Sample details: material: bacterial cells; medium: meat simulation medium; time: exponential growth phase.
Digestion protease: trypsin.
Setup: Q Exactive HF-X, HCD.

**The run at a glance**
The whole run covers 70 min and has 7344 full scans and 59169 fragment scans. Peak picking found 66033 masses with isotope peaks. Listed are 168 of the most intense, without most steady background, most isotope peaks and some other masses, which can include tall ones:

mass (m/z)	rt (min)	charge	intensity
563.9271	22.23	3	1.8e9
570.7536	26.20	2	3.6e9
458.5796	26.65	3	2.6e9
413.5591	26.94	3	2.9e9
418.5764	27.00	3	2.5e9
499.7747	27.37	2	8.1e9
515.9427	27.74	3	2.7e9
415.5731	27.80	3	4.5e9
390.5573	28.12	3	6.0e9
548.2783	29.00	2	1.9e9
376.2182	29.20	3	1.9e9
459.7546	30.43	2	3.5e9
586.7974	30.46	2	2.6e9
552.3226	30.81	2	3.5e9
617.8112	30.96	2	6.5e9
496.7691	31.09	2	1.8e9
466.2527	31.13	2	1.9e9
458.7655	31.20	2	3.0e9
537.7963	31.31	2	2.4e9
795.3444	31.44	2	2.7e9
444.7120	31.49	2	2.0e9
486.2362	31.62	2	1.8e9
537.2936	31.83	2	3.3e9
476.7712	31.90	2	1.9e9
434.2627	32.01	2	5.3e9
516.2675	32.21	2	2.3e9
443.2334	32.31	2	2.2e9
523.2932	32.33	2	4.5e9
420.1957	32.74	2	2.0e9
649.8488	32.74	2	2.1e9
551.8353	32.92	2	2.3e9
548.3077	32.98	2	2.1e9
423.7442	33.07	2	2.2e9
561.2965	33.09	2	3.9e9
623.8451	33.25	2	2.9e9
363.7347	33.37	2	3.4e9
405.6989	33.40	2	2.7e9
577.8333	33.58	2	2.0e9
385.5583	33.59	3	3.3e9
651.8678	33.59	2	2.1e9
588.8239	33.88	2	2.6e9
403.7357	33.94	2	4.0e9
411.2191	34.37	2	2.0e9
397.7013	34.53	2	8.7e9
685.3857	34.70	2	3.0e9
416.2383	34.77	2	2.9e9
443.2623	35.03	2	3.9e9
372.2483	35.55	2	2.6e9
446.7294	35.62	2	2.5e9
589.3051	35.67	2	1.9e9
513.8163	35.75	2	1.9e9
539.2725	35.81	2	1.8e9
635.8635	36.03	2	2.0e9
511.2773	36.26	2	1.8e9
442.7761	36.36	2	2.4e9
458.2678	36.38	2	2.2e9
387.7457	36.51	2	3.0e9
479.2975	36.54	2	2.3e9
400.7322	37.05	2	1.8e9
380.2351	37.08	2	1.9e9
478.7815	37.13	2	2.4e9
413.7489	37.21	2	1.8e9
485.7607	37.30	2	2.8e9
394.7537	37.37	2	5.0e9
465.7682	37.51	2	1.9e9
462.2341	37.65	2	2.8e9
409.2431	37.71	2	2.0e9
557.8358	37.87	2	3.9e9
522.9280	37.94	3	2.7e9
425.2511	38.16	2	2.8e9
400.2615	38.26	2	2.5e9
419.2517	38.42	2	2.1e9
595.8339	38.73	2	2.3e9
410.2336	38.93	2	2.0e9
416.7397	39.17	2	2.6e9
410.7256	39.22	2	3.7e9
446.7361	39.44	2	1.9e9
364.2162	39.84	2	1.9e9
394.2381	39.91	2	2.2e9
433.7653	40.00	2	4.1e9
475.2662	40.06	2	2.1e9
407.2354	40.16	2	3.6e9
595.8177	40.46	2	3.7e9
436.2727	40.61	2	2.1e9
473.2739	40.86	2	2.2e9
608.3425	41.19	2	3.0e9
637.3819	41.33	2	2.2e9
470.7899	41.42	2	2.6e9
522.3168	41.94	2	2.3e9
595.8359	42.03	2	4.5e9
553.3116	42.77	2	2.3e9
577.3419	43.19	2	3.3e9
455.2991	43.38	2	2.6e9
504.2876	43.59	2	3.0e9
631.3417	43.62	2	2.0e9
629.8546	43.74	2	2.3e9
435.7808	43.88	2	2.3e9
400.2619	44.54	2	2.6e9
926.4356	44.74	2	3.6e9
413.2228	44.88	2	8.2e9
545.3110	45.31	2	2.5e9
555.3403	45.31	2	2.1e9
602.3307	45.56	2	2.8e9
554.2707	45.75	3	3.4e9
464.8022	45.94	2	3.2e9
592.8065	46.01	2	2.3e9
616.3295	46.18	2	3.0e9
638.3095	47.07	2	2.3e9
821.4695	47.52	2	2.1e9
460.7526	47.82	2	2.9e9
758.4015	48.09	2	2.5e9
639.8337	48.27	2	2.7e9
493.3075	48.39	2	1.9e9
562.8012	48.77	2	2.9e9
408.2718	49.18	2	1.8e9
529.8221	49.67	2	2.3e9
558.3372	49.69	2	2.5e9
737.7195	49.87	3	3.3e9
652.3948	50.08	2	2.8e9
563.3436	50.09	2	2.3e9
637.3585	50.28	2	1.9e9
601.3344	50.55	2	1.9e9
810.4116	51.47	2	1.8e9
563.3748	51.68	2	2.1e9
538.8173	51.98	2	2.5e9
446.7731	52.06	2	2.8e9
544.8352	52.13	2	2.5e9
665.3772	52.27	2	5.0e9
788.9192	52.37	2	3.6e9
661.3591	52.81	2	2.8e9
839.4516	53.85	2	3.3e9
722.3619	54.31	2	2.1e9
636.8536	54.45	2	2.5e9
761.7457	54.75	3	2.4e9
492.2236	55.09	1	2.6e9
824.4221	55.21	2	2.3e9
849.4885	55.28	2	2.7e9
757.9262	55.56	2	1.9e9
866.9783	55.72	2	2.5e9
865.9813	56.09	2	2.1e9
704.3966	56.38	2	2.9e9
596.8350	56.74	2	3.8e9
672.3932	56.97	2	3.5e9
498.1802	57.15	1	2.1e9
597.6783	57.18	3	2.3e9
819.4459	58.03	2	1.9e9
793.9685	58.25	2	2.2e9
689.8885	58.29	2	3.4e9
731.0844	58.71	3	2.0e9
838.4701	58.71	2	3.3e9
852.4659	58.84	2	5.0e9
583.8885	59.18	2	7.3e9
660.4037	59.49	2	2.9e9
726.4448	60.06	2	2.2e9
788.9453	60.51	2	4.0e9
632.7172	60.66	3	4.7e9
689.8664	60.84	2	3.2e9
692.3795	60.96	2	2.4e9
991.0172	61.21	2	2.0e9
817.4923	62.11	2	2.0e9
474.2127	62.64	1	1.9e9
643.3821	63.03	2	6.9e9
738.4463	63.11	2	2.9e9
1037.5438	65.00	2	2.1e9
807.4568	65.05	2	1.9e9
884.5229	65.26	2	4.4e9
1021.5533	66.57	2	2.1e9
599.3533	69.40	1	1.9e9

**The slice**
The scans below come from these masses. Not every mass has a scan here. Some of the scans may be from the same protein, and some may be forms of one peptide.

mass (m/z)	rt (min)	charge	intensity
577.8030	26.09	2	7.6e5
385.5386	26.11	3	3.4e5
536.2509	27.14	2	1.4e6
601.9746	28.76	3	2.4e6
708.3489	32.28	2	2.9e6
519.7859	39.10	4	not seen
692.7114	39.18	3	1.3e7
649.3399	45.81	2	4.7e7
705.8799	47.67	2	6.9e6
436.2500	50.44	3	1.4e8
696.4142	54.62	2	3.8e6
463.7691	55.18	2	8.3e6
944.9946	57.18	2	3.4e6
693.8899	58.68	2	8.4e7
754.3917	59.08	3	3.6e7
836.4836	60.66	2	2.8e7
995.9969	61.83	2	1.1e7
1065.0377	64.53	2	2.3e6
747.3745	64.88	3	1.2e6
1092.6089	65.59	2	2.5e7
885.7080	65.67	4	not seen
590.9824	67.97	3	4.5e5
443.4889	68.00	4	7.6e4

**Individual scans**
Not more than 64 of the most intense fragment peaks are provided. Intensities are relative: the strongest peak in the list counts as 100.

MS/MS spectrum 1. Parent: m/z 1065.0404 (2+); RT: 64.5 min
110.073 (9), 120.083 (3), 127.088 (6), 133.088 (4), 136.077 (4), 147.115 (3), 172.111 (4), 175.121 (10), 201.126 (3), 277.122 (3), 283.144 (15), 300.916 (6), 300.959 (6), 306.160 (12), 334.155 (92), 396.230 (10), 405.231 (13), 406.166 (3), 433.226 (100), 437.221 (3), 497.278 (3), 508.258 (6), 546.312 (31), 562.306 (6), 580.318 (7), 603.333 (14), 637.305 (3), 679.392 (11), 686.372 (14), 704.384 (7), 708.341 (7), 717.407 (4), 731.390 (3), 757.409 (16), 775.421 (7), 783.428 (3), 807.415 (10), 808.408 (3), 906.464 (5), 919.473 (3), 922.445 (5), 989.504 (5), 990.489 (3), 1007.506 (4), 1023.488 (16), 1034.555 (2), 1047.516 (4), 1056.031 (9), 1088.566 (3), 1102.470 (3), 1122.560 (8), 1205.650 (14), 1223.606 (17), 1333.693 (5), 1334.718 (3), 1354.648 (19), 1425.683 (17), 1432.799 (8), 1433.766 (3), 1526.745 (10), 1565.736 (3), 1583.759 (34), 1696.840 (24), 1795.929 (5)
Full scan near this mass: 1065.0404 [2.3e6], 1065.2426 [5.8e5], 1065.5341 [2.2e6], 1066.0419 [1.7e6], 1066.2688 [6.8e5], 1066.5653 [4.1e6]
Candidate sequences:
1) VN[Ammonia-loss]HVLGTAMTVTDVAEAFDR	likely
Protein: Phenylalanine--tRNA ligase beta subunit (pheT, A0A1D2L887), if the peptide is right
Identified fragments:
110.073 9 Imm-H
120.083 3 Imm-F
127.088 6 ?
133.088 4 ?
136.077 4 ?
147.115 3 ?
172.111 4 ?
175.121 10 y1
201.126 3 internal TV
277.122 3 ?
283.144 15 ?
300.916 6 ?
300.959 6 ?
306.160 12 a3
334.155 92 b3
396.230 10 ?
405.231 13 a4
406.166 3 ?
433.226 100 b4
437.221 3 y3
497.278 3 ?
508.258 6 y4
546.312 31 b5
562.306 6 ?
580.318 7 ?
603.333 14 b6
637.305 3 y5
679.392 11 ?
686.372 14 b7-18
704.384 7 b7
708.341 7 y6
717.407 4 ?
731.390 3 ?
757.409 16 b8-18
775.421 7 b8
783.428 3 ?
807.415 10 y7
808.408 3 ?
906.464 5 b9
919.473 3 ?
922.445 5 y8
989.504 5 b10-18
990.489 3 b10-17
1007.506 4 b10
1023.488 16 y9
1034.555 2 ?
1047.516 4 ?
1056.031 9 prec-18^2
1088.566 3 b11-18
1102.470 3 ?
1122.560 8 y10
1205.650 14 ?
1223.606 17 y11
1333.693 5 ?
1334.718 3 ?
1354.648 19 y12
1425.683 17 y13
1432.799 8 ?
1433.766 3 ?
1526.745 10 y14
1565.736 3 y15-18
1583.759 34 y15
1696.840 24 y16
1795.929 5 y17

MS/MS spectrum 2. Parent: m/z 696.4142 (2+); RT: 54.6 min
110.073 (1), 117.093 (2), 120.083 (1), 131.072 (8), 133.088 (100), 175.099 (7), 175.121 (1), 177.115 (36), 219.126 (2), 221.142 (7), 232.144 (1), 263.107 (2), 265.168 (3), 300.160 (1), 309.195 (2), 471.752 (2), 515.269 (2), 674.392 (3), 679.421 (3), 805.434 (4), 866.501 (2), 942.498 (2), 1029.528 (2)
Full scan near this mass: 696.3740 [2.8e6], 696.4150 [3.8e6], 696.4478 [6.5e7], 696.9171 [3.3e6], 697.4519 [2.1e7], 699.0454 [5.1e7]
Candidate sequences:
1) VAELIHLVGLDGR	probable
Protein: Methionine ABC transporter (ATP-binding protein) (metN, A0A2X0RZC7)
Identified fragments:
110.073 1 Imm-H
117.093 2 ?
120.083 1 ?
131.072 8 ?
133.088 100 ?
175.099 7 ?
175.121 1 y1
177.115 36 ?
219.126 2 ?
221.142 7 ?
232.144 1 y2
263.107 2 ?
265.168 3 ?
300.160 1 b3
309.195 2 ?
471.752 2 ?
515.269 2 ?
674.392 3 ?
679.421 3 ?
805.434 4 ?
866.501 2 y8
942.498 2 ?
1029.528 2 ?

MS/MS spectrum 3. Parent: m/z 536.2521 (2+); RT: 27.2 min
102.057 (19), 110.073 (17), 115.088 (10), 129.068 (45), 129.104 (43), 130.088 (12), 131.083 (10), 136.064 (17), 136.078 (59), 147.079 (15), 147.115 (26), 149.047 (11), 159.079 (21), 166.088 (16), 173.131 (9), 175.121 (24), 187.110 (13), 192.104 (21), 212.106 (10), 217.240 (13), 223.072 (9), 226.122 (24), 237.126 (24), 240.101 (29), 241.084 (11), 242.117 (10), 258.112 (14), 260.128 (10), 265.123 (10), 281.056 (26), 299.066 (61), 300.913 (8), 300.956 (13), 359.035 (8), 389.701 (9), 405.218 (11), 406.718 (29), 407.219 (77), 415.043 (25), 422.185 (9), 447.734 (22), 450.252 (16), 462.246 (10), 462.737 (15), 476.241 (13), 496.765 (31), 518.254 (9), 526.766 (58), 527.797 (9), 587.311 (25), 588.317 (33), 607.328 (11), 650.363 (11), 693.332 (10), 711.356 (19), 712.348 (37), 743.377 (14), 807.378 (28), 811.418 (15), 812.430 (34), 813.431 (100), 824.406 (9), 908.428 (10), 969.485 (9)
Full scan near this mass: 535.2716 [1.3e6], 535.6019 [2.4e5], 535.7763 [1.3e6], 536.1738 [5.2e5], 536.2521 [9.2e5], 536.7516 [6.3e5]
Candidate sequences:
1) YTNEEM[Oxidation]IR	probable
Protein: Putative TetR family transcriptional regulator (BTBSAS_140061, A0A1D2KRU2)
Identified fragments:
102.057 19 Imm-E
110.073 17 ?
115.088 10 ?
129.068 45 ?
129.104 43 ?
130.088 12 ?
131.083 10 ?
136.064 17 ?
136.078 59 Imm-Y
147.079 15 ?
147.115 26 ?
149.047 11 ?
159.079 21 ?
166.088 16 ?
173.131 9 ?
175.121 24 y1
187.110 13 ?
192.104 21 ?
212.106 10 ?
217.240 13 ?
223.072 9 ?
226.122 24 ?
237.126 24 a2
240.101 29 ?
241.084 11 ?
242.117 10 ?
258.112 14 ?
260.128 10 ?
265.123 10 b2
281.056 26 ?
299.066 61 ?
300.913 8 ?
300.956 13 ?
359.035 8 ?
389.701 9 ?
405.218 11 ?
406.718 29 ?
407.219 77 ?
415.043 25 ?
422.185 9 ?
447.734 22 ?
450.252 16 ?
462.246 10 ?
462.737 15 ?
476.241 13 ?
496.765 31 ?
518.254 9 ?
526.766 58 ?
527.797 9 ?
587.311 25 ?
588.317 33 ?
607.328 11 ?
650.363 11 ?
693.332 10 y5
711.356 19 ?
712.348 37 ?
743.377 14 y6-64
807.378 28 y6
811.418 15 ?
812.430 34 ?
813.431 100 ?
824.406 9 ?
908.428 10 y7
969.485 9 ?

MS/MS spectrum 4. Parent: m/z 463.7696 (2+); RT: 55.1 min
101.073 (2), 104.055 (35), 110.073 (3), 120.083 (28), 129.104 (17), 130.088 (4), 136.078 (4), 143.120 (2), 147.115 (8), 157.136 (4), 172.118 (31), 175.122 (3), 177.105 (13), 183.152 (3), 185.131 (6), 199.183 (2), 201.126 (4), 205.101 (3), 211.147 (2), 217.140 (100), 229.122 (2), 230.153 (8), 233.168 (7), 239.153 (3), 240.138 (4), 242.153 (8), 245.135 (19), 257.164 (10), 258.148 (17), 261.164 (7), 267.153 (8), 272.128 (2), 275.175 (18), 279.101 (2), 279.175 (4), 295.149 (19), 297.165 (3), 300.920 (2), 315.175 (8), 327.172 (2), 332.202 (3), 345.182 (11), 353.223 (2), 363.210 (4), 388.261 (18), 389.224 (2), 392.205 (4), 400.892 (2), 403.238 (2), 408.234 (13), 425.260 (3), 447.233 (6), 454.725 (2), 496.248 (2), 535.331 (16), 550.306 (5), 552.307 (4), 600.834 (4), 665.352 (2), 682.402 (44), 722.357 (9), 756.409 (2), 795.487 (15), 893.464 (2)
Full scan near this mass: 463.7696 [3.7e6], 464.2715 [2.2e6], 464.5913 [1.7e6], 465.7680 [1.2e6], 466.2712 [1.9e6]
Candidate sequences:
1) MLFFIQK	confident
Protein: Putative TetR family transcriptional regulator (BTBSAS_140061, A0A1D2KRU2)
Identified fragments:
101.073 2 Imm-Q
104.055 35 Imm-M
110.073 3 ?
120.083 28 Imm-F
129.104 17 y1-18
130.088 4 y1-17
136.078 4 ?
143.120 2 ?
147.115 8 y1
157.136 4 ?
172.118 31 ?
175.122 3 ?
177.105 13 ?
183.152 3 ?
185.131 6 ?
199.183 2 ?
201.126 4 ?
205.101 3 ?
211.147 2 ?
217.140 100 a2
229.122 2 ?
230.153 8 ?
233.168 7 internal LF-28
239.153 3 ?
240.138 4 ?
242.153 8 internal IQ
245.135 19 b2
257.164 10 y2-18
258.148 17 y2-17
261.164 7 internal LF
267.153 8 internal FF-28
272.128 2 ?
275.175 18 y2
279.101 2 ?
279.175 4 ?
295.149 19 internal FF
297.165 3 ?
300.920 2 ?
315.175 8 ?
327.172 2 ?
332.202 3 ?
345.182 11 ?
353.223 2 ?
363.210 4 ?
388.261 18 y3
389.224 2 internal FIQ
392.205 4 b3
400.892 2 ?
403.238 2 ?
408.234 13 internal LFF
425.260 3 ?
447.233 6 ?
454.725 2 ?
496.248 2 ?
535.331 16 y4
550.306 5 ?
552.307 4 ?
600.834 4 ?
665.352 2 ?
682.402 44 y5
722.357 9 ?
756.409 2 ?
795.487 15 y6
893.464 2 ?

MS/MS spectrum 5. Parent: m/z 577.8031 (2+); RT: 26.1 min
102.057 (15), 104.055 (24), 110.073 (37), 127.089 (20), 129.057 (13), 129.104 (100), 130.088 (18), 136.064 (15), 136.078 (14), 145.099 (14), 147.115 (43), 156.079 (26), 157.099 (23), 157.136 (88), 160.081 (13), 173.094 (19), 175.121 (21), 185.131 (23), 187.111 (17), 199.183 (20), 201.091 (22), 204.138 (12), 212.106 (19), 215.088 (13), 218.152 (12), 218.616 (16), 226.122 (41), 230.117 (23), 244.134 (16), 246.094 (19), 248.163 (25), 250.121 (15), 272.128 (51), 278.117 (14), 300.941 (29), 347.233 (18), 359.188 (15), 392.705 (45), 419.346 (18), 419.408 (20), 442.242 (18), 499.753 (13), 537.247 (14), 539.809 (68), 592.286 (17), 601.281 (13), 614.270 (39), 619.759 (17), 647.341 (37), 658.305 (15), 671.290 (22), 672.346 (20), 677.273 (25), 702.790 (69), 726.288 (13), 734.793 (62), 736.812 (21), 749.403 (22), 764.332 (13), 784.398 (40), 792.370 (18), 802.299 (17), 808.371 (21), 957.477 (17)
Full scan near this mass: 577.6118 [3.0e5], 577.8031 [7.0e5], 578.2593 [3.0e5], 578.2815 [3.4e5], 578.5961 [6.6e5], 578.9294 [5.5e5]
Candidate sequences:
1) GVDVHGQDVTK	confident
Protein: Lin0512 family protein (CNY62_10595, A0A1D2LSB8)
Identified fragments:
102.057 15 ?
104.055 24 ?
110.073 37 Imm-H
127.089 20 ?
129.057 13 ?
129.104 100 a2
130.088 18 y1-17
136.064 15 ?
136.078 14 ?
145.099 14 ?
147.115 43 y1
156.079 26 ?
157.099 23 b2
157.136 88 ?
160.081 13 ?
173.094 19 ?
175.121 21 ?
185.131 23 ?
187.111 17 ?
199.183 20 ?
201.091 22 ?
204.138 12 ?
212.106 19 ?
215.088 13 ?
218.152 12 ?
218.616 16 ?
226.122 41 ?
230.117 23 ?
244.134 16 a3
246.094 19 ?
248.163 25 y2
250.121 15 ?
272.128 51 b3
278.117 14 ?
300.941 29 ?
347.233 18 y3
359.188 15 ?
392.705 45 y7^2
419.346 18 ?
419.408 20 ?
442.242 18 y8^2
499.753 13 y9^2
537.247 14 ?
539.809 68 ?
592.286 17 ?
601.281 13 ?
614.270 39 ?
619.759 17 ?
647.341 37 y6
658.305 15 ?
671.290 22 ?
672.346 20 ?
677.273 25 ?
702.790 69 ?
726.288 13 ?
734.793 62 ?
736.812 21 ?
749.403 22 ?
764.332 13 ?
784.398 40 y7
792.370 18 ?
802.299 17 ?
808.371 21 b8
957.477 17 ?

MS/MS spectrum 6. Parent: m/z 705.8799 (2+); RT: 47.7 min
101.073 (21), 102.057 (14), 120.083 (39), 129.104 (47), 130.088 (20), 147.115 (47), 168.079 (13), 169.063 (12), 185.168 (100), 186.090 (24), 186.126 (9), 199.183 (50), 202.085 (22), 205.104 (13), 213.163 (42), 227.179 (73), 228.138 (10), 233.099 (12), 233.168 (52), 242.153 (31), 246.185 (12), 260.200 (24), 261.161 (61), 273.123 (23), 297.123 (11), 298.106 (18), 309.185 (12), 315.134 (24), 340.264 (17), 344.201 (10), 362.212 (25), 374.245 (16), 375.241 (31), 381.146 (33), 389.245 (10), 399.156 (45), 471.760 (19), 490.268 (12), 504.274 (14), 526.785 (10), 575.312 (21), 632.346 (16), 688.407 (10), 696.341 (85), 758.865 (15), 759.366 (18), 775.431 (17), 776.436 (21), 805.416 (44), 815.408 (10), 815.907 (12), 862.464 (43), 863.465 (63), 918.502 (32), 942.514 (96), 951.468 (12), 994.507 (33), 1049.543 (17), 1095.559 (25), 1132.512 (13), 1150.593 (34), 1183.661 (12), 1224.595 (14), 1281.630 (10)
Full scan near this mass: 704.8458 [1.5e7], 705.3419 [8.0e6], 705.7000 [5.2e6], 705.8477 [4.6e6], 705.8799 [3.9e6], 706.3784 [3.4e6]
Candidate sequences:
1) IFTMLSQQTDVK	confident
Protein: (P)ppGpp synthetase (relQ, A0A2X0Q2E7)
Identified fragments:
101.073 21 Imm-Q
102.057 14 ?
120.083 39 Imm-F
129.104 47 y1-18
130.088 20 y1-17
147.115 47 y1
168.079 13 ?
169.063 12 ?
185.168 100 ?
186.090 24 ?
186.126 9 ?
199.183 50 ?
202.085 22 ?
205.104 13 ?
213.163 42 ?
227.179 73 ?
228.138 10 ?
233.099 12 ?
233.168 52 a2
242.153 31 ?
246.185 12 y2
260.200 24 ?
261.161 61 b2
273.123 23 ?
297.123 11 ?
298.106 18 ?
309.185 12 ?
315.134 24 ?
340.264 17 ?
344.201 10 b3-18
362.212 25 b3
374.245 16 ?
375.241 31 ?
381.146 33 ?
389.245 10 ?
399.156 45 ?
471.760 19 ?
490.268 12 ?
504.274 14 ?
526.785 10 ?
575.312 21 ?
632.346 16 ?
688.407 10 ?
696.341 85 ?
758.865 15 ?
759.366 18 ?
775.431 17 ?
776.436 21 ?
805.416 44 y7
815.408 10 ?
815.907 12 ?
862.464 43 ?
863.465 63 ?
918.502 32 y8
942.514 96 ?
951.468 12 ?
994.507 33 ?
1049.543 17 y9
1095.559 25 ?
1132.512 13 ?
1150.593 34 y10
1183.661 12 ?
1224.595 14 ?
1281.630 10 ?
Probably mixed in: QGETMSSLADELK (2+, m/z 704.85): 186.090 b2 | 260.200 y2 | 315.134 b3 | 389.245 y3 | 504.274 y4 | 575.312 y5 | 775.431 y7 | 862.464 y8

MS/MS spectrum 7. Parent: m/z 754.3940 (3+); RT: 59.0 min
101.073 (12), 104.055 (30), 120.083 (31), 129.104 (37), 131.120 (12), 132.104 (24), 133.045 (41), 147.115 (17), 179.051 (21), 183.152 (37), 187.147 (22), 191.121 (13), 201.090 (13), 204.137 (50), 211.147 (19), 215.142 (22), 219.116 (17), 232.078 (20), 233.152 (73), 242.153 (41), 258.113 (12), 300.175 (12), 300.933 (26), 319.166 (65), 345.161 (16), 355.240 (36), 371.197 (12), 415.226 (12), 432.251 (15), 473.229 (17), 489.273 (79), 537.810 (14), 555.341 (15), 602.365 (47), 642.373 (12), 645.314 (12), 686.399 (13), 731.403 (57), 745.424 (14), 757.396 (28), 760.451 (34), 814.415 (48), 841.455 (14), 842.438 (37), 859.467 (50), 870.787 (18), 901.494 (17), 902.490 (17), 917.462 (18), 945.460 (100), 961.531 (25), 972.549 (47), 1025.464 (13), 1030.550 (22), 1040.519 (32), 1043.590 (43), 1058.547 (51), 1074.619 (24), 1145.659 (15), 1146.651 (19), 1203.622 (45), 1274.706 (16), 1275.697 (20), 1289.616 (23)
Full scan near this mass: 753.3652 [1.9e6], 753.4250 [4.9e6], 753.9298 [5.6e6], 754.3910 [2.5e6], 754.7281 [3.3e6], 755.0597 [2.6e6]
Candidate sequences:
1) LRGEVSN[Deamidated]GMIC[Carbamidomethyl]ALQELGIDGK	confident
Protein: Phenylalanine--tRNA ligase beta subunit (pheT, A0A1D2L887)
Identified fragments:
101.073 12 Imm-Q
104.055 30 Imm-M
120.083 31 ?
129.104 37 y1-18
131.120 12 ?
132.104 24 ?
133.045 41 Imm-C(cam)
147.115 17 y1
179.051 21 ?
183.152 37 ?
187.147 22 ?
191.121 13 ?
201.090 13 ?
204.137 50 y2
211.147 19 ?
215.142 22 ?
219.116 17 ?
232.078 20 internal C[Carbamidomethyl]A
233.152 73 ?
242.153 41 internal LQ
258.113 12 internal QE
300.175 12 ?
300.933 26 ?
319.166 65 y3
345.161 16 ?
355.240 36 ?
371.197 12 internal LQE
415.226 12 y4-17
432.251 15 y4
473.229 17 b9^2
489.273 79 y5
537.810 14 ?
555.341 15 ?
602.365 47 y6
642.373 12 b6
645.314 12 b12^2
686.399 13 ?
731.403 57 y7
745.424 14 ?
757.396 28 b7
760.451 34 ?
814.415 48 b8
841.455 14 y8-18
842.438 37 y8-17
859.467 50 y8
870.787 18 ?
901.494 17 ?
902.490 17 ?
917.462 18 a9
945.460 100 b9
961.531 25 ?
972.549 47 y9
1025.464 13 ?
1030.550 22 a10
1040.519 32 ?
1043.590 43 y10
1058.547 51 b10
1074.619 24 ?
1145.659 15 ?
1146.651 19 ?
1203.622 45 y11
1274.706 16 ?
1275.697 20 ?
1289.616 23 b12

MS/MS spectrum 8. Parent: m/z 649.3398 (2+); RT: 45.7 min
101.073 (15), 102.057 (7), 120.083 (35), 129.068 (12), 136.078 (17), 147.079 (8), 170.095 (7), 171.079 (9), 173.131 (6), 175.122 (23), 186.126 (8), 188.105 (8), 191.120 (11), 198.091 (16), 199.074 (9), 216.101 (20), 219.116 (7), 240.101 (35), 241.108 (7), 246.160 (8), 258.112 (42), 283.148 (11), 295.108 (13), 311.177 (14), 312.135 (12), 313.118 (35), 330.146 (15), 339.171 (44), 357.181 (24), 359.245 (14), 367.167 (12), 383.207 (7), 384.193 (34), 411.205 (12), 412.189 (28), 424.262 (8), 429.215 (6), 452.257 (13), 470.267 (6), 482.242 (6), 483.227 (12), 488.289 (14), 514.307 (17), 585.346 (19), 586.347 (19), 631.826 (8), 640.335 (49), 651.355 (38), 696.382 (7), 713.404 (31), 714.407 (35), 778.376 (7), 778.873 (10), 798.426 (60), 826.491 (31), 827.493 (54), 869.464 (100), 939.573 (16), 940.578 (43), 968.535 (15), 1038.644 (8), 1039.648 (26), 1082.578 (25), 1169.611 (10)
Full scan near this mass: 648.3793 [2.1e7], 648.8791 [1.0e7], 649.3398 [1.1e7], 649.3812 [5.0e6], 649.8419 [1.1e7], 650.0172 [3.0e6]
Candidate sequences:
1) QSNVAFYEIAR	confident
Protein: Phenylalanine--tRNA ligase beta subunit (pheT, A0A1D2L887)
Identified fragments:
101.073 15 a1
102.057 7 Imm-E
120.083 35 Imm-F
129.068 12 ?
136.078 17 Imm-Y
147.079 8 ?
170.095 7 ?
171.079 9 ?
173.131 6 ?
175.122 23 y1
186.126 8 ?
188.105 8 a2
191.120 11 internal AF-28
198.091 16 b2-18
199.074 9 b2-17
216.101 20 b2
219.116 7 internal AF
240.101 35 ?
241.108 7 ?
246.160 8 y2
258.112 42 ?
283.148 11 ?
295.108 13 ?
311.177 14 ?
312.135 12 b3-18
313.118 35 b3-17
330.146 15 b3
339.171 44 ?
357.181 24 ?
359.245 14 y3
367.167 12 ?
383.207 7 ?
384.193 34 ?
411.205 12 b4-18
412.189 28 b4-17
424.262 8 ?
429.215 6 b4
452.257 13 ?
470.267 6 ?
482.242 6 b5-18
483.227 12 b5-17
488.289 14 y4
514.307 17 ?
585.346 19 ?
586.347 19 ?
631.826 8 ?
640.335 49 prec-18^2
651.355 38 y5
696.382 7 ?
713.404 31 ?
714.407 35 ?
778.376 7 ?
778.873 10 ?
798.426 60 y6
826.491 31 ?
827.493 54 ?
869.464 100 y7
939.573 16 ?
940.578 43 ?
968.535 15 y8
1038.644 8 ?
1039.648 26 ?
1082.578 25 y9
1169.611 10 y10

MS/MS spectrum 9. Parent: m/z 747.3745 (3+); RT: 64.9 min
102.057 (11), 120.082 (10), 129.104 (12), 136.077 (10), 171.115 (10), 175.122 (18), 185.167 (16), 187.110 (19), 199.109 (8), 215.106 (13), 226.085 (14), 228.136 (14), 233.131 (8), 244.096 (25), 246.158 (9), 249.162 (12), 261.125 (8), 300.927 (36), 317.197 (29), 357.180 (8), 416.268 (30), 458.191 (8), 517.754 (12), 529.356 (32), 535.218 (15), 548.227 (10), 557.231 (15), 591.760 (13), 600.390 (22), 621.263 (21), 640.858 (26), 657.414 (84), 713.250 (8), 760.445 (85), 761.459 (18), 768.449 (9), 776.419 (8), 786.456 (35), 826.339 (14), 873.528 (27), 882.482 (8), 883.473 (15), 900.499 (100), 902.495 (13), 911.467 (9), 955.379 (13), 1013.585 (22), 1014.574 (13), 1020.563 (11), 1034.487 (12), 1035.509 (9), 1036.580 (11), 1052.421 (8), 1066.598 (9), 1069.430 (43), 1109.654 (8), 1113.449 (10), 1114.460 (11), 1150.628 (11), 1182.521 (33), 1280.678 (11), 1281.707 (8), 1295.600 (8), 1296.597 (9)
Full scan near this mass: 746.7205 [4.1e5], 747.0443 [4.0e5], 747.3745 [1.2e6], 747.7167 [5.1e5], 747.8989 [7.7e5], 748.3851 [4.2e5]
Candidate sequences: not identified

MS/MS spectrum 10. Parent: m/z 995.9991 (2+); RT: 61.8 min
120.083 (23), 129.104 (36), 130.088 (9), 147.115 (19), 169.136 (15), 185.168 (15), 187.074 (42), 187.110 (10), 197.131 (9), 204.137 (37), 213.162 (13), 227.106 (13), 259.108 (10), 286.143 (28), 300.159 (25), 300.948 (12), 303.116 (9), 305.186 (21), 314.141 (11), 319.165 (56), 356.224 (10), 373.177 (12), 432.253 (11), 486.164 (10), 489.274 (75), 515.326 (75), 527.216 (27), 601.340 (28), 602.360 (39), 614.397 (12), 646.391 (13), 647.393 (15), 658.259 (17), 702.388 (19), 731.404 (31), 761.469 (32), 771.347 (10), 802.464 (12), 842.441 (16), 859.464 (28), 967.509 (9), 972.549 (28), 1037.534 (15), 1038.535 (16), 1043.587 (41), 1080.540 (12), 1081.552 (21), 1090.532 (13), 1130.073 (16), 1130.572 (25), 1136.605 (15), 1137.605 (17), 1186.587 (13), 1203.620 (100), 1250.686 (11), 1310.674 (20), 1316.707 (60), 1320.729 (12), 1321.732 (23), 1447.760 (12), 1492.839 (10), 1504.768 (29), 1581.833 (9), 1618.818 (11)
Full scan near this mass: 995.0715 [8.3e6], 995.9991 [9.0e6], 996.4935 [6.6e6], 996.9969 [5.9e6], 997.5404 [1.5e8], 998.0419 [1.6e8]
Compared with scan 7, this peptide measures about 270.18 Da lighter. Shared peaks include scan 7's y4, y5, y6, y7, y8, y9, y10 and y11.
Candidate sequences:
1) GEVSNGMIC[Carbamidomethyl]ALQELGIDGK	confident
Protein: Phenylalanine--tRNA ligase beta subunit (pheT, A0A1D2L887)
Identified fragments:
120.083 23 ?
129.104 36 y1-18
130.088 9 y1-17
147.115 19 y1
169.136 15 ?
185.168 15 ?
187.074 42 b2
187.110 10 y2-17
197.131 9 ?
204.137 37 y2
213.162 13 ?
227.106 13 ?
259.108 10 internal SNG
286.143 28 b3
300.159 25 internal ELG
300.948 12 ?
303.116 9 internal NGM
305.186 21 ?
314.141 11 ?
319.165 56 y3
356.224 10 ?
373.177 12 b4
432.253 11 y4
486.164 10 ?
489.274 75 y5
515.326 75 ?
527.216 27 b6-17
601.340 28 ?
602.360 39 y6
614.397 12 ?
646.391 13 ?
647.393 15 ?
658.259 17 b7-17
702.388 19 ?
731.404 31 y7
761.469 32 ?
771.347 10 b8-17
802.464 12 ?
842.441 16 y8-17
859.464 28 y8
967.509 9 ?
972.549 28 y9
1037.534 15 ?
1038.535 16 ?
1043.587 41 y10
1080.540 12 ?
1081.552 21 ?
1090.532 13 ?
1130.073 16 ?
1130.572 25 ?
1136.605 15 ?
1137.605 17 ?
1186.587 13 y11-17
1203.620 100 y11
1250.686 11 ?
1310.674 20 ?
1316.707 60 y12
1320.729 12 ?
1321.732 23 ?
1447.760 12 y13
1492.839 10 ?
1504.768 29 y14
1581.833 9 ?
1618.818 11 y15

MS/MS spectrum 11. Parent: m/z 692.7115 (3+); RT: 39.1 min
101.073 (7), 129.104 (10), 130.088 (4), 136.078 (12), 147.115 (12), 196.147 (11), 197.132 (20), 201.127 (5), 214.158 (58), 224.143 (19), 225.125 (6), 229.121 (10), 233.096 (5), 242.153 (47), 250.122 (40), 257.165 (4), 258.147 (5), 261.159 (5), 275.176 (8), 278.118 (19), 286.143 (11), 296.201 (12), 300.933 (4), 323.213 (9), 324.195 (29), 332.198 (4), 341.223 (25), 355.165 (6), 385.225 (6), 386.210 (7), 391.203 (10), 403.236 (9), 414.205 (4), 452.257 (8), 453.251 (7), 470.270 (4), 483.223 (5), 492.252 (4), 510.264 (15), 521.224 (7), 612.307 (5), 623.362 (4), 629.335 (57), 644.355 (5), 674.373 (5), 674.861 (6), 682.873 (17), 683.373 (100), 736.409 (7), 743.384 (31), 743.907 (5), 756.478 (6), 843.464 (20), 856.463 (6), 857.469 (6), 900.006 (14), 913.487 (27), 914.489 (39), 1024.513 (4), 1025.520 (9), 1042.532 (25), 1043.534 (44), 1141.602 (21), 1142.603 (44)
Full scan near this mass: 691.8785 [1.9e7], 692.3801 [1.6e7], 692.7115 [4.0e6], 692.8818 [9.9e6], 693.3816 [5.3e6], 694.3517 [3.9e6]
Candidate sequences:
1) NYITVTPHQHEPITLANK	probable
Protein: Linear amide C-N hydrolase (CNY62_12745, A0A1D2LKP9)
Identified fragments:
101.073 7 Imm-Q
129.104 10 y1-18
130.088 4 y1-17
136.078 12 Imm-Y
147.115 12 y1
196.147 11 ?
197.132 20 ?
201.127 5 ?
214.158 58 ?
224.143 19 ?
225.125 6 ?
229.121 10 ?
233.096 5 ?
242.153 47 ?
250.122 40 a2
257.165 4 ?
258.147 5 ?
261.159 5 y2
275.176 8 ?
278.118 19 b2
286.143 11 ?
296.201 12 ?
300.933 4 ?
323.213 9 ?
324.195 29 ?
332.198 4 y3
341.223 25 ?
355.165 6 ?
385.225 6 ?
386.210 7 ?
391.203 10 b3
403.236 9 ?
414.205 4 ?
452.257 8 ?
453.251 7 ?
470.270 4 ?
483.223 5 ?
492.252 4 b4
510.264 15 ?
521.224 7 ?
612.307 5 ?
623.362 4 ?
629.335 57 ?
644.355 5 y11^2
674.373 5 ?
674.861 6 ?
682.873 17 ?
683.373 100 ?
736.409 7 ?
743.384 31 ?
743.907 5 ?
756.478 6 y7
843.464 20 y15^2
856.463 6 ?
857.469 6 ?
900.006 14 y16^2
913.487 27 ?
914.489 39 ?
1024.513 4 ?
1025.520 9 ?
1042.532 25 ?
1043.534 44 ?
1141.602 21 ?
1142.603 44 ?
Probably mixed in: QLVEGLNPEQQK (2+, m/z 691.88): 242.153 b2 | 275.176 y2 | 341.223 b3 | 403.236 y3 | 470.270 b4 | 629.335 y5 | 743.384 y6 | 856.463 y7 | 913.487 y8 | 1042.532 y9 | 1141.602 y10

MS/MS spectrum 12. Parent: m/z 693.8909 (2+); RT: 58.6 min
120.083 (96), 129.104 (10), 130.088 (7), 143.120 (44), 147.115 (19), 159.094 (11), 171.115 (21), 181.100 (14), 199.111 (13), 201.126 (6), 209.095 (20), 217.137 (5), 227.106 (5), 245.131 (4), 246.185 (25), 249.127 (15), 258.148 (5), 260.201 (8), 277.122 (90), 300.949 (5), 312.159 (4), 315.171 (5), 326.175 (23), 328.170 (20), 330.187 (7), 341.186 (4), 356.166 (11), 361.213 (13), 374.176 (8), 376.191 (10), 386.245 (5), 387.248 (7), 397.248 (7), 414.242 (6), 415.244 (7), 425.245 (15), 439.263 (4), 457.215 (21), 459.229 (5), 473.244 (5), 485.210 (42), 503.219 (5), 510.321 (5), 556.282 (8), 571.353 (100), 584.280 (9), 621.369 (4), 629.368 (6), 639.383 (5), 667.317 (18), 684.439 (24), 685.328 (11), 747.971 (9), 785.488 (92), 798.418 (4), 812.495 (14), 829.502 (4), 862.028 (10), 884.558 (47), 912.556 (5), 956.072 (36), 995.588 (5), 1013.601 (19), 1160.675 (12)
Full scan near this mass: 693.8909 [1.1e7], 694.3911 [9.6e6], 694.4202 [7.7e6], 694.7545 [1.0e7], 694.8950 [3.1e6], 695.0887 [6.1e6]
Candidate sequences:
1) EPFEVTLPLDVK	confident
Protein: Phenylalanine--tRNA ligase beta subunit (pheT, A0A1D2L887)
Identified fragments:
120.083 96 Imm-F
129.104 10 y1-18
130.088 7 y1-17
143.120 44 ?
147.115 19 y1
159.094 11 ?
171.115 21 ?
181.100 14 ?
199.111 13 a2
201.126 6 internal VT
209.095 20 b2-18
217.137 5 internal PF-28
227.106 5 b2
245.131 4 internal PF
246.185 25 y2
249.127 15 internal FE-28
258.148 5 ?
260.201 8 ?
277.122 90 internal FE
300.949 5 ?
312.159 4 ?
315.171 5 ?
326.175 23 internal PLD
328.170 20 ?
330.187 7 ?
341.186 4 ?
356.166 11 b3-18
361.213 13 y3
374.176 8 b3
376.191 10 internal FEV
386.245 5 ?
387.248 7 ?
397.248 7 ?
414.242 6 ?
415.244 7 ?
425.245 15 internal PLDV
439.263 4 internal LPLD
457.215 21 ?
459.229 5 ?
473.244 5 internal PFEV
485.210 42 b4-18
503.219 5 b4
510.321 5 ?
556.282 8 ?
571.353 100 y5
584.280 9 b5-18
621.369 4 ?
629.368 6 y11^2
639.383 5 ?
667.317 18 ?
684.439 24 y6
685.328 11 b6-18
747.971 9 ?
785.488 92 y7
798.418 4 b7-18
812.495 14 ?
829.502 4 ?
862.028 10 ?
884.558 47 y8
912.556 5 ?
956.072 36 ?
995.588 5 y9-18
1013.601 19 y9
1160.675 12 y10

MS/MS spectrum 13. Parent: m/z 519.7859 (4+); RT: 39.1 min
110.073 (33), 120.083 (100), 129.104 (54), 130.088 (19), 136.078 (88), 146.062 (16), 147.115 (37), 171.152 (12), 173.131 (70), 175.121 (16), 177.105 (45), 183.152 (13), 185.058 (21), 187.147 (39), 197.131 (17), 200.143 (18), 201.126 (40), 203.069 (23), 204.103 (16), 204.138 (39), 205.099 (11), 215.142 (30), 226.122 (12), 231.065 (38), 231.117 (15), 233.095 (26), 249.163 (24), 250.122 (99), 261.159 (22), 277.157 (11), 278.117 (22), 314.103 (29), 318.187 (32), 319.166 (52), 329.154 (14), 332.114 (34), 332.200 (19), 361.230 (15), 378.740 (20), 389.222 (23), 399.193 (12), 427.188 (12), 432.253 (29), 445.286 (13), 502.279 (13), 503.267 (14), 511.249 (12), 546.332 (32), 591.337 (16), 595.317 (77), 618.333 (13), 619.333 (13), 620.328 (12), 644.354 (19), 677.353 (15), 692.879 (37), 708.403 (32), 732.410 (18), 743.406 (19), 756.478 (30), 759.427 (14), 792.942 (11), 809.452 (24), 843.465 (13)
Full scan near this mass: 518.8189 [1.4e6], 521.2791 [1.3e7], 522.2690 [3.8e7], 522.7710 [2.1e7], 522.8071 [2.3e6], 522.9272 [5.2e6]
Same neutral mass as scan 11, in a different charge state and at about the same time. Shared peaks include that scan's b2, y1, y2, y3, y7, y11^2 and y15^2.
Candidate sequences:
1) NYITVTPHQHEPITLANK	confident
Protein: Linear amide C-N hydrolase (CNY62_12745, A0A1D2LKP9)
Identified fragments:
110.073 33 Imm-H
120.083 100 ?
129.104 54 y1-18
130.088 19 y1-17
136.078 88 Imm-Y
146.062 16 ?
147.115 37 y1
171.152 12 ?
173.131 70 ?
175.121 16 ?
177.105 45 ?
183.152 13 ?
185.058 21 ?
187.147 39 ?
197.131 17 ?
200.143 18 ?
201.126 40 ?
203.069 23 ?
204.103 16 ?
204.138 39 ?
205.099 11 ?
215.142 30 ?
226.122 12 ?
231.065 38 ?
231.117 15 ?
233.095 26 ?
249.163 24 ?
250.122 99 a2
261.159 22 y2
277.157 11 ?
278.117 22 b2
314.103 29 ?
318.187 32 ?
319.166 52 ?
329.154 14 ?
332.114 34 ?
332.200 19 y3
361.230 15 ?
378.740 20 y7^2
389.222 23 ?
399.193 12 ?
427.188 12 ?
432.253 29 ?
445.286 13 y4
502.279 13 ?
503.267 14 ?
511.249 12 ?
546.332 32 y5
591.337 16 ?
595.317 77 ?
618.333 13 ?
619.333 13 ?
620.328 12 ?
644.354 19 y11^2
677.353 15 ?
692.879 37 y12^2
708.403 32 ?
732.410 18 ?
743.406 19 y13^2
756.478 30 y7
759.427 14 ?
792.942 11 y14^2
809.452 24 ?
843.465 13 y15^2

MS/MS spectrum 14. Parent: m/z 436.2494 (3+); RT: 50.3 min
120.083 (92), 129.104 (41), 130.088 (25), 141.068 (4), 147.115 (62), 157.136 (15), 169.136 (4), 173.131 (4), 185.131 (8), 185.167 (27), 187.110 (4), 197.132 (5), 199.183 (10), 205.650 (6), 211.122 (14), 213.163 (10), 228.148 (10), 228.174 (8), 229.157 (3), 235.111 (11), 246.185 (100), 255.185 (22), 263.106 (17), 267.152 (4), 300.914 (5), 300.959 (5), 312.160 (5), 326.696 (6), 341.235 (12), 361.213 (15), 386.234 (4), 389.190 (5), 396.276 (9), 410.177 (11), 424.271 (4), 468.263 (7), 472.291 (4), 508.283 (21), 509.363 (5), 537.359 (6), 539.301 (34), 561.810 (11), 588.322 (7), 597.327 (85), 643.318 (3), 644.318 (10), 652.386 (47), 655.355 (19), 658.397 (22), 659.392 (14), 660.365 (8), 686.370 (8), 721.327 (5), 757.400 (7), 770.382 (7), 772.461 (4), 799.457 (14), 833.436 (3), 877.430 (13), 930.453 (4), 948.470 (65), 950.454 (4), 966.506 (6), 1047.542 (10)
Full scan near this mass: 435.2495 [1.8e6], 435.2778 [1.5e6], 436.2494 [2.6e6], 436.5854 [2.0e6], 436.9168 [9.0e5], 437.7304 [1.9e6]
Candidate sequences:
1) IARPVDFFDVK	confident
Protein: Phenylalanine--tRNA ligase beta subunit (pheT, A0A1D2L887)
Identified fragments:
120.083 92 Imm-F
129.104 41 y1-18
130.088 25 y1-17
141.068 4 ?
147.115 62 y1
157.136 15 a2
169.136 4 internal PV-28
173.131 4 ?
185.131 8 b2
185.167 27 ?
187.110 4 ?
197.132 5 internal PV
199.183 10 ?
205.650 6 ?
211.122 14 ?
213.163 10 ?
228.148 10 internal AR
228.174 8 y2-18
229.157 3 y2-17
235.111 11 internal DF-28
246.185 100 y2
255.185 22 ?
263.106 17 internal DF
267.152 4 ?
300.914 5 ?
300.959 5 ?
312.160 5 internal PVD
326.696 6 b6^2
341.235 12 b3
361.213 15 y3
386.234 4 ?
389.190 5 ?
396.276 9 ?
410.177 11 internal DFF
424.271 4 internal ARPV
468.263 7 internal RPVD
472.291 4 ?
508.283 21 y4
509.363 5 a5
537.359 6 b5
539.301 34 ?
561.810 11 y9^2
588.322 7 y10-18^2
597.327 85 y10^2
643.318 3 ?
644.318 10 ?
652.386 47 b6
655.355 19 y5
658.397 22 ?
659.392 14 ?
660.365 8 ?
686.370 8 ?
721.327 5 internal PVDFFD
757.400 7 ?
770.382 7 y6
772.461 4 ?
799.457 14 b7
833.436 3 ?
877.430 13 ?
930.453 4 ?
948.470 65 ?
950.454 4 ?
966.506 6 y8
1047.542 10 ?

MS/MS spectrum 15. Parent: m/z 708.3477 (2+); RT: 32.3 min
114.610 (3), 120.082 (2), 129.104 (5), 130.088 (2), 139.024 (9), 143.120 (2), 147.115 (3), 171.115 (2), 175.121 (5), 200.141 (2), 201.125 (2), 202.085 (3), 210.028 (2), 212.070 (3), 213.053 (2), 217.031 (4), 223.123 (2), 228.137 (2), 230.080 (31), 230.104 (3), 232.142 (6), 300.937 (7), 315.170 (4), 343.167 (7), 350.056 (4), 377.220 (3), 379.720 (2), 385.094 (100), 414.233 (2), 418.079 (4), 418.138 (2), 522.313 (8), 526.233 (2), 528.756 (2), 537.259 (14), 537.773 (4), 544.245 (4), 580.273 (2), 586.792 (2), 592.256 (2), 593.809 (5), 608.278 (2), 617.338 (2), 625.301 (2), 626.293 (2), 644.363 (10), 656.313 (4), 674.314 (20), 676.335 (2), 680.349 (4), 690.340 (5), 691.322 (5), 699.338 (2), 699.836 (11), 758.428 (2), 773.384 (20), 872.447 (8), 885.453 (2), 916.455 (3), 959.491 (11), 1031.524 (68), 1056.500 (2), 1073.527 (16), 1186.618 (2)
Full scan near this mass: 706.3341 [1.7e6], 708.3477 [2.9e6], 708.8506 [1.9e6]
Candidate sequences:
1) DNINSVVHC[Carbamidomethyl]TTR	confident
Protein: PTS sugar transporter (CNY62_04780, A0A1D2LPF7)
Identified fragments:
114.610 3 ?
120.082 2 ?
129.104 5 ?
130.088 2 ?
139.024 9 ?
143.120 2 ?
147.115 3 ?
171.115 2 ?
175.121 5 y1
200.141 2 ?
201.125 2 ?
202.085 3 a2
210.028 2 ?
212.070 3 b2-18
213.053 2 b2-17
217.031 4 ?
223.123 2 ?
228.137 2 ?
230.080 31 b2
230.104 3 ?
232.142 6 ?
300.937 7 ?
315.170 4 a3
343.167 7 b3
350.056 4 ?
377.220 3 y3
379.720 2 ?
385.094 100 ?
414.233 2 ?
418.079 4 ?
418.138 2 ?
522.313 8 ?
526.233 2 b5-18
528.756 2 y9-17^2
537.259 14 y4
537.773 4 ?
544.245 4 b5
580.273 2 ?
586.792 2 ?
592.256 2 ?
593.809 5 y10^2
608.278 2 ?
617.338 2 ?
625.301 2 b6-18
626.293 2 b6-17
644.363 10 ?
656.313 4 ?
674.314 20 y5
676.335 2 ?
680.349 4 ?
690.340 5 ?
691.322 5 ?
699.338 2 prec-18^2
699.836 11 prec-17^2
758.428 2 ?
773.384 20 y6
872.447 8 y7
885.453 2 ?
916.455 3 ?
959.491 11 y8
1031.524 68 ?
1056.500 2 y9-17
1073.527 16 y9
1186.618 2 y10

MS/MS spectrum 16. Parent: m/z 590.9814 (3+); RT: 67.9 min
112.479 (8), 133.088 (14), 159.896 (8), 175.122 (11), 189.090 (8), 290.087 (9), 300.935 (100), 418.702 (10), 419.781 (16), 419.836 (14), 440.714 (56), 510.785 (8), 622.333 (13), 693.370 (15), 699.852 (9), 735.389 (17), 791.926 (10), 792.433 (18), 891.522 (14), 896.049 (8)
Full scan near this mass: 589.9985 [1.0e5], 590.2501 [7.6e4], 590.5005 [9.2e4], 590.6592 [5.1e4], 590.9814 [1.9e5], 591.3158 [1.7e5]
Candidate sequences:
1) TSLAAGLLDVVAYNVAR and a calcium ion in place of two protons (+37.947 Da), position not fixed by the fragments	probable
Protein: Phenylalanine--tRNA ligase beta subunit (pheT, A0A1D2L887)
Identified fragments:
112.479 8 ?
133.088 14 ?
159.896 8 ?
175.122 11 y1
189.090 8 b2
290.087 9 ?
300.935 100 ?
418.702 10 ?
419.781 16 ?
419.836 14 ?
440.714 56 ?
510.785 8 ?
622.333 13 y5
693.370 15 y6
699.852 9 y13^2
735.389 17 y14^2
791.926 10 y15^2
792.433 18 y7
891.522 14 y8
896.049 8 ?

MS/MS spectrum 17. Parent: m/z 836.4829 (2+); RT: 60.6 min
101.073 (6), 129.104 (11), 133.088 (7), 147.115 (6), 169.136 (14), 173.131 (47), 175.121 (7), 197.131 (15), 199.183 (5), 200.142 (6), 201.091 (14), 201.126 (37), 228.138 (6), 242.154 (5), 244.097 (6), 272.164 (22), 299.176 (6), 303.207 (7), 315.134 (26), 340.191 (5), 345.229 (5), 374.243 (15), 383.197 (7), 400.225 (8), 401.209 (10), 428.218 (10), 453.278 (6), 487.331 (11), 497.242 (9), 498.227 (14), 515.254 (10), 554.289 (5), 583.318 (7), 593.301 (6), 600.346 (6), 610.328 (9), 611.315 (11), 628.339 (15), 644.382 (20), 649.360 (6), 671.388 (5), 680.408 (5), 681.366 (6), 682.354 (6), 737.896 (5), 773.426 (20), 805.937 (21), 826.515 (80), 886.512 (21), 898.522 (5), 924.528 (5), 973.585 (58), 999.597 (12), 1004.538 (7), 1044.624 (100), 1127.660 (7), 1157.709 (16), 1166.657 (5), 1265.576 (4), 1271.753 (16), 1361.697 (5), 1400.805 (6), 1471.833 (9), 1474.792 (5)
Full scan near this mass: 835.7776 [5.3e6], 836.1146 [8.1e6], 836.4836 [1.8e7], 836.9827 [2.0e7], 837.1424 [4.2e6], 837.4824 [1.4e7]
Candidate sequences:
1) TVAENIAFPLEIAGVK	confident
Protein: Methionine ABC transporter (ATP-binding protein) (metN, A0A2X0RZC7)
Identified fragments:
101.073 6 ?
129.104 11 y1-18
133.088 7 ?
147.115 6 y1
169.136 14 ?
173.131 47 a2
175.121 7 ?
197.131 15 ?
199.183 5 ?
200.142 6 internal NI-28
201.091 14 internal AE
201.126 37 b2
228.138 6 internal NI
242.154 5 internal IAG
244.097 6 internal EN
272.164 22 b3
299.176 6 internal NIA
303.207 7 y3
315.134 26 internal AEN
340.191 5 internal PLE
345.229 5 ?
374.243 15 y4
383.197 7 b4-18
400.225 8 ?
401.209 10 b4
428.218 10 internal AENI
453.278 6 internal PLEI
487.331 11 y5
497.242 9 b5-18
498.227 14 b5-17
515.254 10 b5
554.289 5 ?
583.318 7 ?
593.301 6 ?
600.346 6 a6
610.328 9 b6-18
611.315 11 b6-17
628.339 15 b6
644.382 20 ?
649.360 6 ?
671.388 5 ?
680.408 5 ?
681.366 6 b7-18
682.354 6 b7-17
737.896 5 ?
773.426 20 ?
805.937 21 ?
826.515 80 y8
886.512 21 ?
898.522 5 ?
924.528 5 ?
973.585 58 y9
999.597 12 ?
1004.538 7 ?
1044.624 100 y10
1127.660 7 ?
1157.709 16 y11
1166.657 5 ?
1265.576 4 ?
1271.753 16 y12
1361.697 5 ?
1400.805 6 y13
1471.833 9 y14
1474.792 5 ?

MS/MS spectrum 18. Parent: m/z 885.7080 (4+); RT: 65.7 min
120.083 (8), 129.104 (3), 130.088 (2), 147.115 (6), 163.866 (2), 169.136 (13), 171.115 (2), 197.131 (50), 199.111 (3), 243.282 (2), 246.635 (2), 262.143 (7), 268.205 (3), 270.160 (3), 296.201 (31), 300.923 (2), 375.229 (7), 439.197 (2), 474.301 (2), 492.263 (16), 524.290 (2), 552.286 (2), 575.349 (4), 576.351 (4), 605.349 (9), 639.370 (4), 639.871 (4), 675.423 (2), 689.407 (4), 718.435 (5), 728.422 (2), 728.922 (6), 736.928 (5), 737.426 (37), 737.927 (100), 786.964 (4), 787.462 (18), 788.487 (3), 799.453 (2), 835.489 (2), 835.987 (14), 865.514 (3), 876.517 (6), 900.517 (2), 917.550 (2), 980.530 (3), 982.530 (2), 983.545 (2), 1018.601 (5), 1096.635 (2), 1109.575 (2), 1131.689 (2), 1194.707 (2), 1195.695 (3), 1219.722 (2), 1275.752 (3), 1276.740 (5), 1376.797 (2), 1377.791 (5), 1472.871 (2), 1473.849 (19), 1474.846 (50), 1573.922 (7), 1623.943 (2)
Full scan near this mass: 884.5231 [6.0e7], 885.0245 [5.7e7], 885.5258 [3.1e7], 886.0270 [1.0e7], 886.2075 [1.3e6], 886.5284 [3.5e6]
Candidate sequences: not identified

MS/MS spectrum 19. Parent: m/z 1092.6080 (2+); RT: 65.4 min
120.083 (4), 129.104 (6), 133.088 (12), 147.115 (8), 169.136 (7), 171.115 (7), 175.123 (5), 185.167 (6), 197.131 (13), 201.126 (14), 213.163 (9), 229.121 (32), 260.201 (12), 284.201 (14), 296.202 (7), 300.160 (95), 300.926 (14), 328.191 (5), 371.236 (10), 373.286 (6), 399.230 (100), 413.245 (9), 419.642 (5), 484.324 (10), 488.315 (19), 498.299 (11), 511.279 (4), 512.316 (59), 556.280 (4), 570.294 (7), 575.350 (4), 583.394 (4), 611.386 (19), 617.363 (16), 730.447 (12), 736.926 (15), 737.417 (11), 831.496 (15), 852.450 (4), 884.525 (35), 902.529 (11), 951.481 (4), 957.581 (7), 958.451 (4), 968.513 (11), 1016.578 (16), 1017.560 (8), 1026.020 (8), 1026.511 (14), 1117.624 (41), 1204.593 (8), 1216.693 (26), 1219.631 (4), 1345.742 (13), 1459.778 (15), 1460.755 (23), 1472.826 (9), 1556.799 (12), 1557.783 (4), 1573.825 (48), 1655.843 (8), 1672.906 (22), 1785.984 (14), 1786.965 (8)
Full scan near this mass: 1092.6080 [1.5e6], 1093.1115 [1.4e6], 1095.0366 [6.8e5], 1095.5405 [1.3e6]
Candidate sequences:
1) DIAVLVNNEVTNATLEDIIK	confident
Protein: Phenylalanine--tRNA ligase beta subunit (pheT, A0A1D2L887)
Identified fragments:
120.083 4 ?
129.104 6 y1-18
133.088 12 ?
147.115 8 y1
169.136 7 ?
171.115 7 internal AV
175.123 5 ?
185.167 6 internal VL-28
197.131 13 ?
201.126 14 a2
213.163 9 internal VL
229.121 32 b2
260.201 12 y2
284.201 14 internal IAV
296.202 7 ?
300.160 95 b3
300.926 14 ?
328.191 5 ?
371.236 10 a4
373.286 6 y3
399.230 100 b4
413.245 9 ?
419.642 5 ?
484.324 10 a5
488.315 19 y4
498.299 11 ?
511.279 4 ?
512.316 59 b5
556.280 4 ?
570.294 7 ?
575.350 4 ?
583.394 4 a6
611.386 19 b6
617.363 16 y5
730.447 12 y6
736.926 15 ?
737.417 11 ?
831.496 15 y7
852.450 4 ?
884.525 35 y8-18
902.529 11 y8
951.481 4 ?
957.581 7 ?
958.451 4 ?
968.513 11 b9
1016.578 16 y9
1017.560 8 ?
1026.020 8 ?
1026.511 14 ?
1117.624 41 y10
1204.593 8 ?
1216.693 26 y11
1219.631 4 ?
1345.742 13 y12
1459.778 15 y13
1460.755 23 ?
1472.826 9 ?
1556.799 12 y14-17
1557.783 4 ?
1573.825 48 y14
1655.843 8 ?
1672.906 22 y15
1785.984 14 y16
1786.965 8 ?

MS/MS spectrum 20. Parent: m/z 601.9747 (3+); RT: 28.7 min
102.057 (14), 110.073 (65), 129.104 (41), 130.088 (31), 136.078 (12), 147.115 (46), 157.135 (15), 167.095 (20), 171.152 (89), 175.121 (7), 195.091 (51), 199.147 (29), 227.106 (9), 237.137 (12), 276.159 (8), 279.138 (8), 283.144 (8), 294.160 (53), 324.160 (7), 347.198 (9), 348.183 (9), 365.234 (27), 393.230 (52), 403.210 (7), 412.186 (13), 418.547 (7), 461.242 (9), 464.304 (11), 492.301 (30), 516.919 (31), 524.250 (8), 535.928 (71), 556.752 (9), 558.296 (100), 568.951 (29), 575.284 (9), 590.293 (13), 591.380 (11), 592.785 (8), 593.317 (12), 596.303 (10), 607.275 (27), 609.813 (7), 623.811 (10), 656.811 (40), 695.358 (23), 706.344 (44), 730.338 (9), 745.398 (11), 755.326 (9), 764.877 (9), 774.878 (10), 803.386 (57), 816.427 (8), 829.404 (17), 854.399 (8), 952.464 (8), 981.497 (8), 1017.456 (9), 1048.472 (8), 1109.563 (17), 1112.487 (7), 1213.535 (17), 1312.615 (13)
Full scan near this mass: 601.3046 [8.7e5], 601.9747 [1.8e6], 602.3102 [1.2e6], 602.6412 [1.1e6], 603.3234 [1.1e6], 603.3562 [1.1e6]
Candidate sequences:
1) VVGHVVTC[Carbamidomethyl]EQHPNAEK	confident
Protein: Phenylalanine--tRNA ligase beta subunit (pheT, A0A1D2L887)
Identified fragments:
102.057 14 Imm-E
110.073 65 Imm-H
129.104 41 y1-18
130.088 31 y1-17
136.078 12 ?
147.115 46 y1
157.135 15 ?
167.095 20 internal GH-28
171.152 89 a2
175.121 7 ?
195.091 51 internal GH
199.147 29 b2
227.106 9 ?
237.137 12 internal HV
276.159 8 y2
279.138 8 ?
283.144 8 internal PNA
294.160 53 internal VGH
324.160 7 ?
347.198 9 y3
348.183 9 y6^2
365.234 27 a4
393.230 52 b4
403.210 7 y7-18^2
412.186 13 internal PNAE
418.547 7 ?
461.242 9 y4
464.304 11 a5
492.301 30 b5
516.919 31 y13^3
524.250 8 ?
535.928 71 y14^3
556.752 9 y9^2
558.296 100 y5
568.951 29 y15^3
575.284 9 ?
590.293 13 ?
591.380 11 ?
592.785 8 ?
593.317 12 ?
596.303 10 prec-17^3
607.275 27 y10^2
609.813 7 ?
623.811 10 b11^2
656.811 40 y11^2
695.358 23 y6
706.344 44 y12^2
730.338 9 ?
745.398 11 ?
755.326 9 ?
764.877 9 b14^2
774.878 10 y13^2
803.386 57 y14^2
816.427 8 ?
829.404 17 b15^2
854.399 8 ?
952.464 8 y8
981.497 8 b9
1017.456 9 ?
1048.472 8 ?
1109.563 17 b10
1112.487 7 y9
1213.535 17 y10
1312.615 13 y11

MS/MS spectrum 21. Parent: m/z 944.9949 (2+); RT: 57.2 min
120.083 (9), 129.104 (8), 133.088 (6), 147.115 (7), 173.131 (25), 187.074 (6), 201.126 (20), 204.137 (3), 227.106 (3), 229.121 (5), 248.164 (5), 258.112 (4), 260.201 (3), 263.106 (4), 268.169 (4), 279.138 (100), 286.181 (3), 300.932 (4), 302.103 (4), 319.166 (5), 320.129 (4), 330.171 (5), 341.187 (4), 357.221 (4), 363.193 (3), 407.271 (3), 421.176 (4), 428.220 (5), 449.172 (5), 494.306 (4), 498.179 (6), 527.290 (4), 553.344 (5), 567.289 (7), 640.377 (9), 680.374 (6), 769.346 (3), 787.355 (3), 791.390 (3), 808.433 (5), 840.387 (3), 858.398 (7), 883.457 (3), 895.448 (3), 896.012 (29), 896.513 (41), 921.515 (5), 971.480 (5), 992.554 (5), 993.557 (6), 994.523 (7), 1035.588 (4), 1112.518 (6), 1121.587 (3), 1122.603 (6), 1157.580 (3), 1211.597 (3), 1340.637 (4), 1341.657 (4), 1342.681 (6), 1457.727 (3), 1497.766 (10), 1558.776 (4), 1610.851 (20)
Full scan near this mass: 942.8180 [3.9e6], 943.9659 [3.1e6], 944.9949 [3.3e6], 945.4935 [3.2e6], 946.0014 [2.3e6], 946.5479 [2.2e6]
Candidate sequences:
1) DAAADETLAISPDKVIPY	likely
Protein: Linear amide C-N hydrolase (CNY62_12745, A0A1D2LKP9), if the peptide is right
Identified fragments:
120.083 9 ?
129.104 8 ?
133.088 6 ?
147.115 7 ?
173.131 25 ?
187.074 6 b2
201.126 20 ?
204.137 3 ?
227.106 3 ?
229.121 5 ?
248.164 5 ?
258.112 4 b3
260.201 3 ?
263.106 4 ?
268.169 4 internal TLA-18
279.138 100 y2
286.181 3 internal TLA
300.932 4 ?
302.103 4 ?
319.166 5 ?
320.129 4 ?
330.171 5 ?
341.187 4 internal PDK
357.221 4 ?
363.193 3 ?
407.271 3 ?
421.176 4 ?
428.220 5 internal SPDK
449.172 5 ?
494.306 4 ?
498.179 6 ?
527.290 4 ?
553.344 5 internal PDKVI
567.289 7 ?
640.377 9 ?
680.374 6 ?
769.346 3 b8-18
787.355 3 b8
791.390 3 ?
808.433 5 ?
840.387 3 b9-18
858.398 7 b9
883.457 3 ?
895.448 3 ?
896.012 29 ?
896.513 41 ?
921.515 5 ?
971.480 5 b10
992.554 5 ?
993.557 6 ?
994.523 7 ?
1035.588 4 ?
1112.518 6 ?
1121.587 3 ?
1122.603 6 ?
1157.580 3 ?
1211.597 3 ?
1340.637 4 ?
1341.657 4 ?
1342.681 6 ?
1457.727 3 ?
1497.766 10 b15
1558.776 4 ?
1610.851 20 b16

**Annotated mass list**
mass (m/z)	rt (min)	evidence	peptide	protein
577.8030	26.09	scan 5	GVDVHGQDVTK	Lin0512 family protein (A0A1D2LSB8)
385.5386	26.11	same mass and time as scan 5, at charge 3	GVDVHGQDVTK	Lin0512 family protein (A0A1D2LSB8)
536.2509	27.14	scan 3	YTNEEM[Oxidation]IR	Putative TetR family transcriptional regulator (A0A1D2KRU2)
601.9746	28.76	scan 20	VVGHVVTC[Carbamidomethyl]EQHPNAEK	pheT
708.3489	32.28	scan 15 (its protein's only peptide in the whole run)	DNINSVVHC[Carbamidomethyl]TTR	PTS sugar transporter (A0A1D2LPF7) (rests on one peptide)
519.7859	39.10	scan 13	NYITVTPHQHEPITLANK	Linear amide C-N hydrolase (A0A1D2LKP9)
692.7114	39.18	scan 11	NYITVTPHQHEPITLANK	Linear amide C-N hydrolase (A0A1D2LKP9)
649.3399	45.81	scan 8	QSNVAFYEIAR	pheT
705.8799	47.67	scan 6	IFTMLSQQTDVK	relQ
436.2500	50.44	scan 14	IARPVDFFDVK	pheT
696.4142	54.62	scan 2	VAELIHLVGLDGR	metN
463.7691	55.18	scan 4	MLFFIQK	Putative TetR family transcriptional regulator (A0A1D2KRU2)
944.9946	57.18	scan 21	DAAADETLAISPDKVIPY (uncertain)	Linear amide C-N hydrolase (A0A1D2LKP9), if the peptide is right
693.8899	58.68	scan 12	EPFEVTLPLDVK	pheT
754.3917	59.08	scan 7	LRGEVSN[Deamidated]GMIC[Carbamidomethyl]ALQELGIDGK	pheT
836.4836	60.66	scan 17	TVAENIAFPLEIAGVK	metN
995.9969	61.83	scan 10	GEVSNGMIC[Carbamidomethyl]ALQELGIDGK	pheT
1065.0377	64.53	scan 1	VN[Ammonia-loss]HVLGTAMTVTDVAEAFDR (uncertain)	pheT, if the peptide is right
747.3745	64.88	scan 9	unknown	-
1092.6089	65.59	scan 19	DIAVLVNNEVTNATLEDIIK	pheT
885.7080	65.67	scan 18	unknown	-
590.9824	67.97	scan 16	TSLAAGLLDVVAYNVAR and a calcium ion in place of two protons (+37.947 Da), position not fixed by the fragments	pheT
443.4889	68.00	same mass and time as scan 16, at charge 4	TSLAAGLLDVVAYNVAR with a calcium ion in place of two protons (+37.947 Da) (unlocalised)	pheT

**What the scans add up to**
- Scans 2 and 17: 2 peptides of Methionine ABC transporter (ATP-binding protein) (metN, A0A2X0RZC7). These scans cover residues 98-113 and 121-133 of its 340 residues.
- Scans 3 and 4: 2 peptides of Putative TetR family transcriptional regulator (BTBSAS_140061, A0A1D2KRU2). These scans cover residues 168-175 and 246-252 of its 298 residues.
- Scans 7, 8, 10, 12, 14, 16, 19 and 20: 8 peptides of Phenylalanine--tRNA ligase beta subunit (pheT, A0A1D2L887). These scans cover residues 47-62, 111-131, 409-420, 556-572, 574-584, 616-626 and 718-737 of its 802 residues. Scan 1 may belong here too.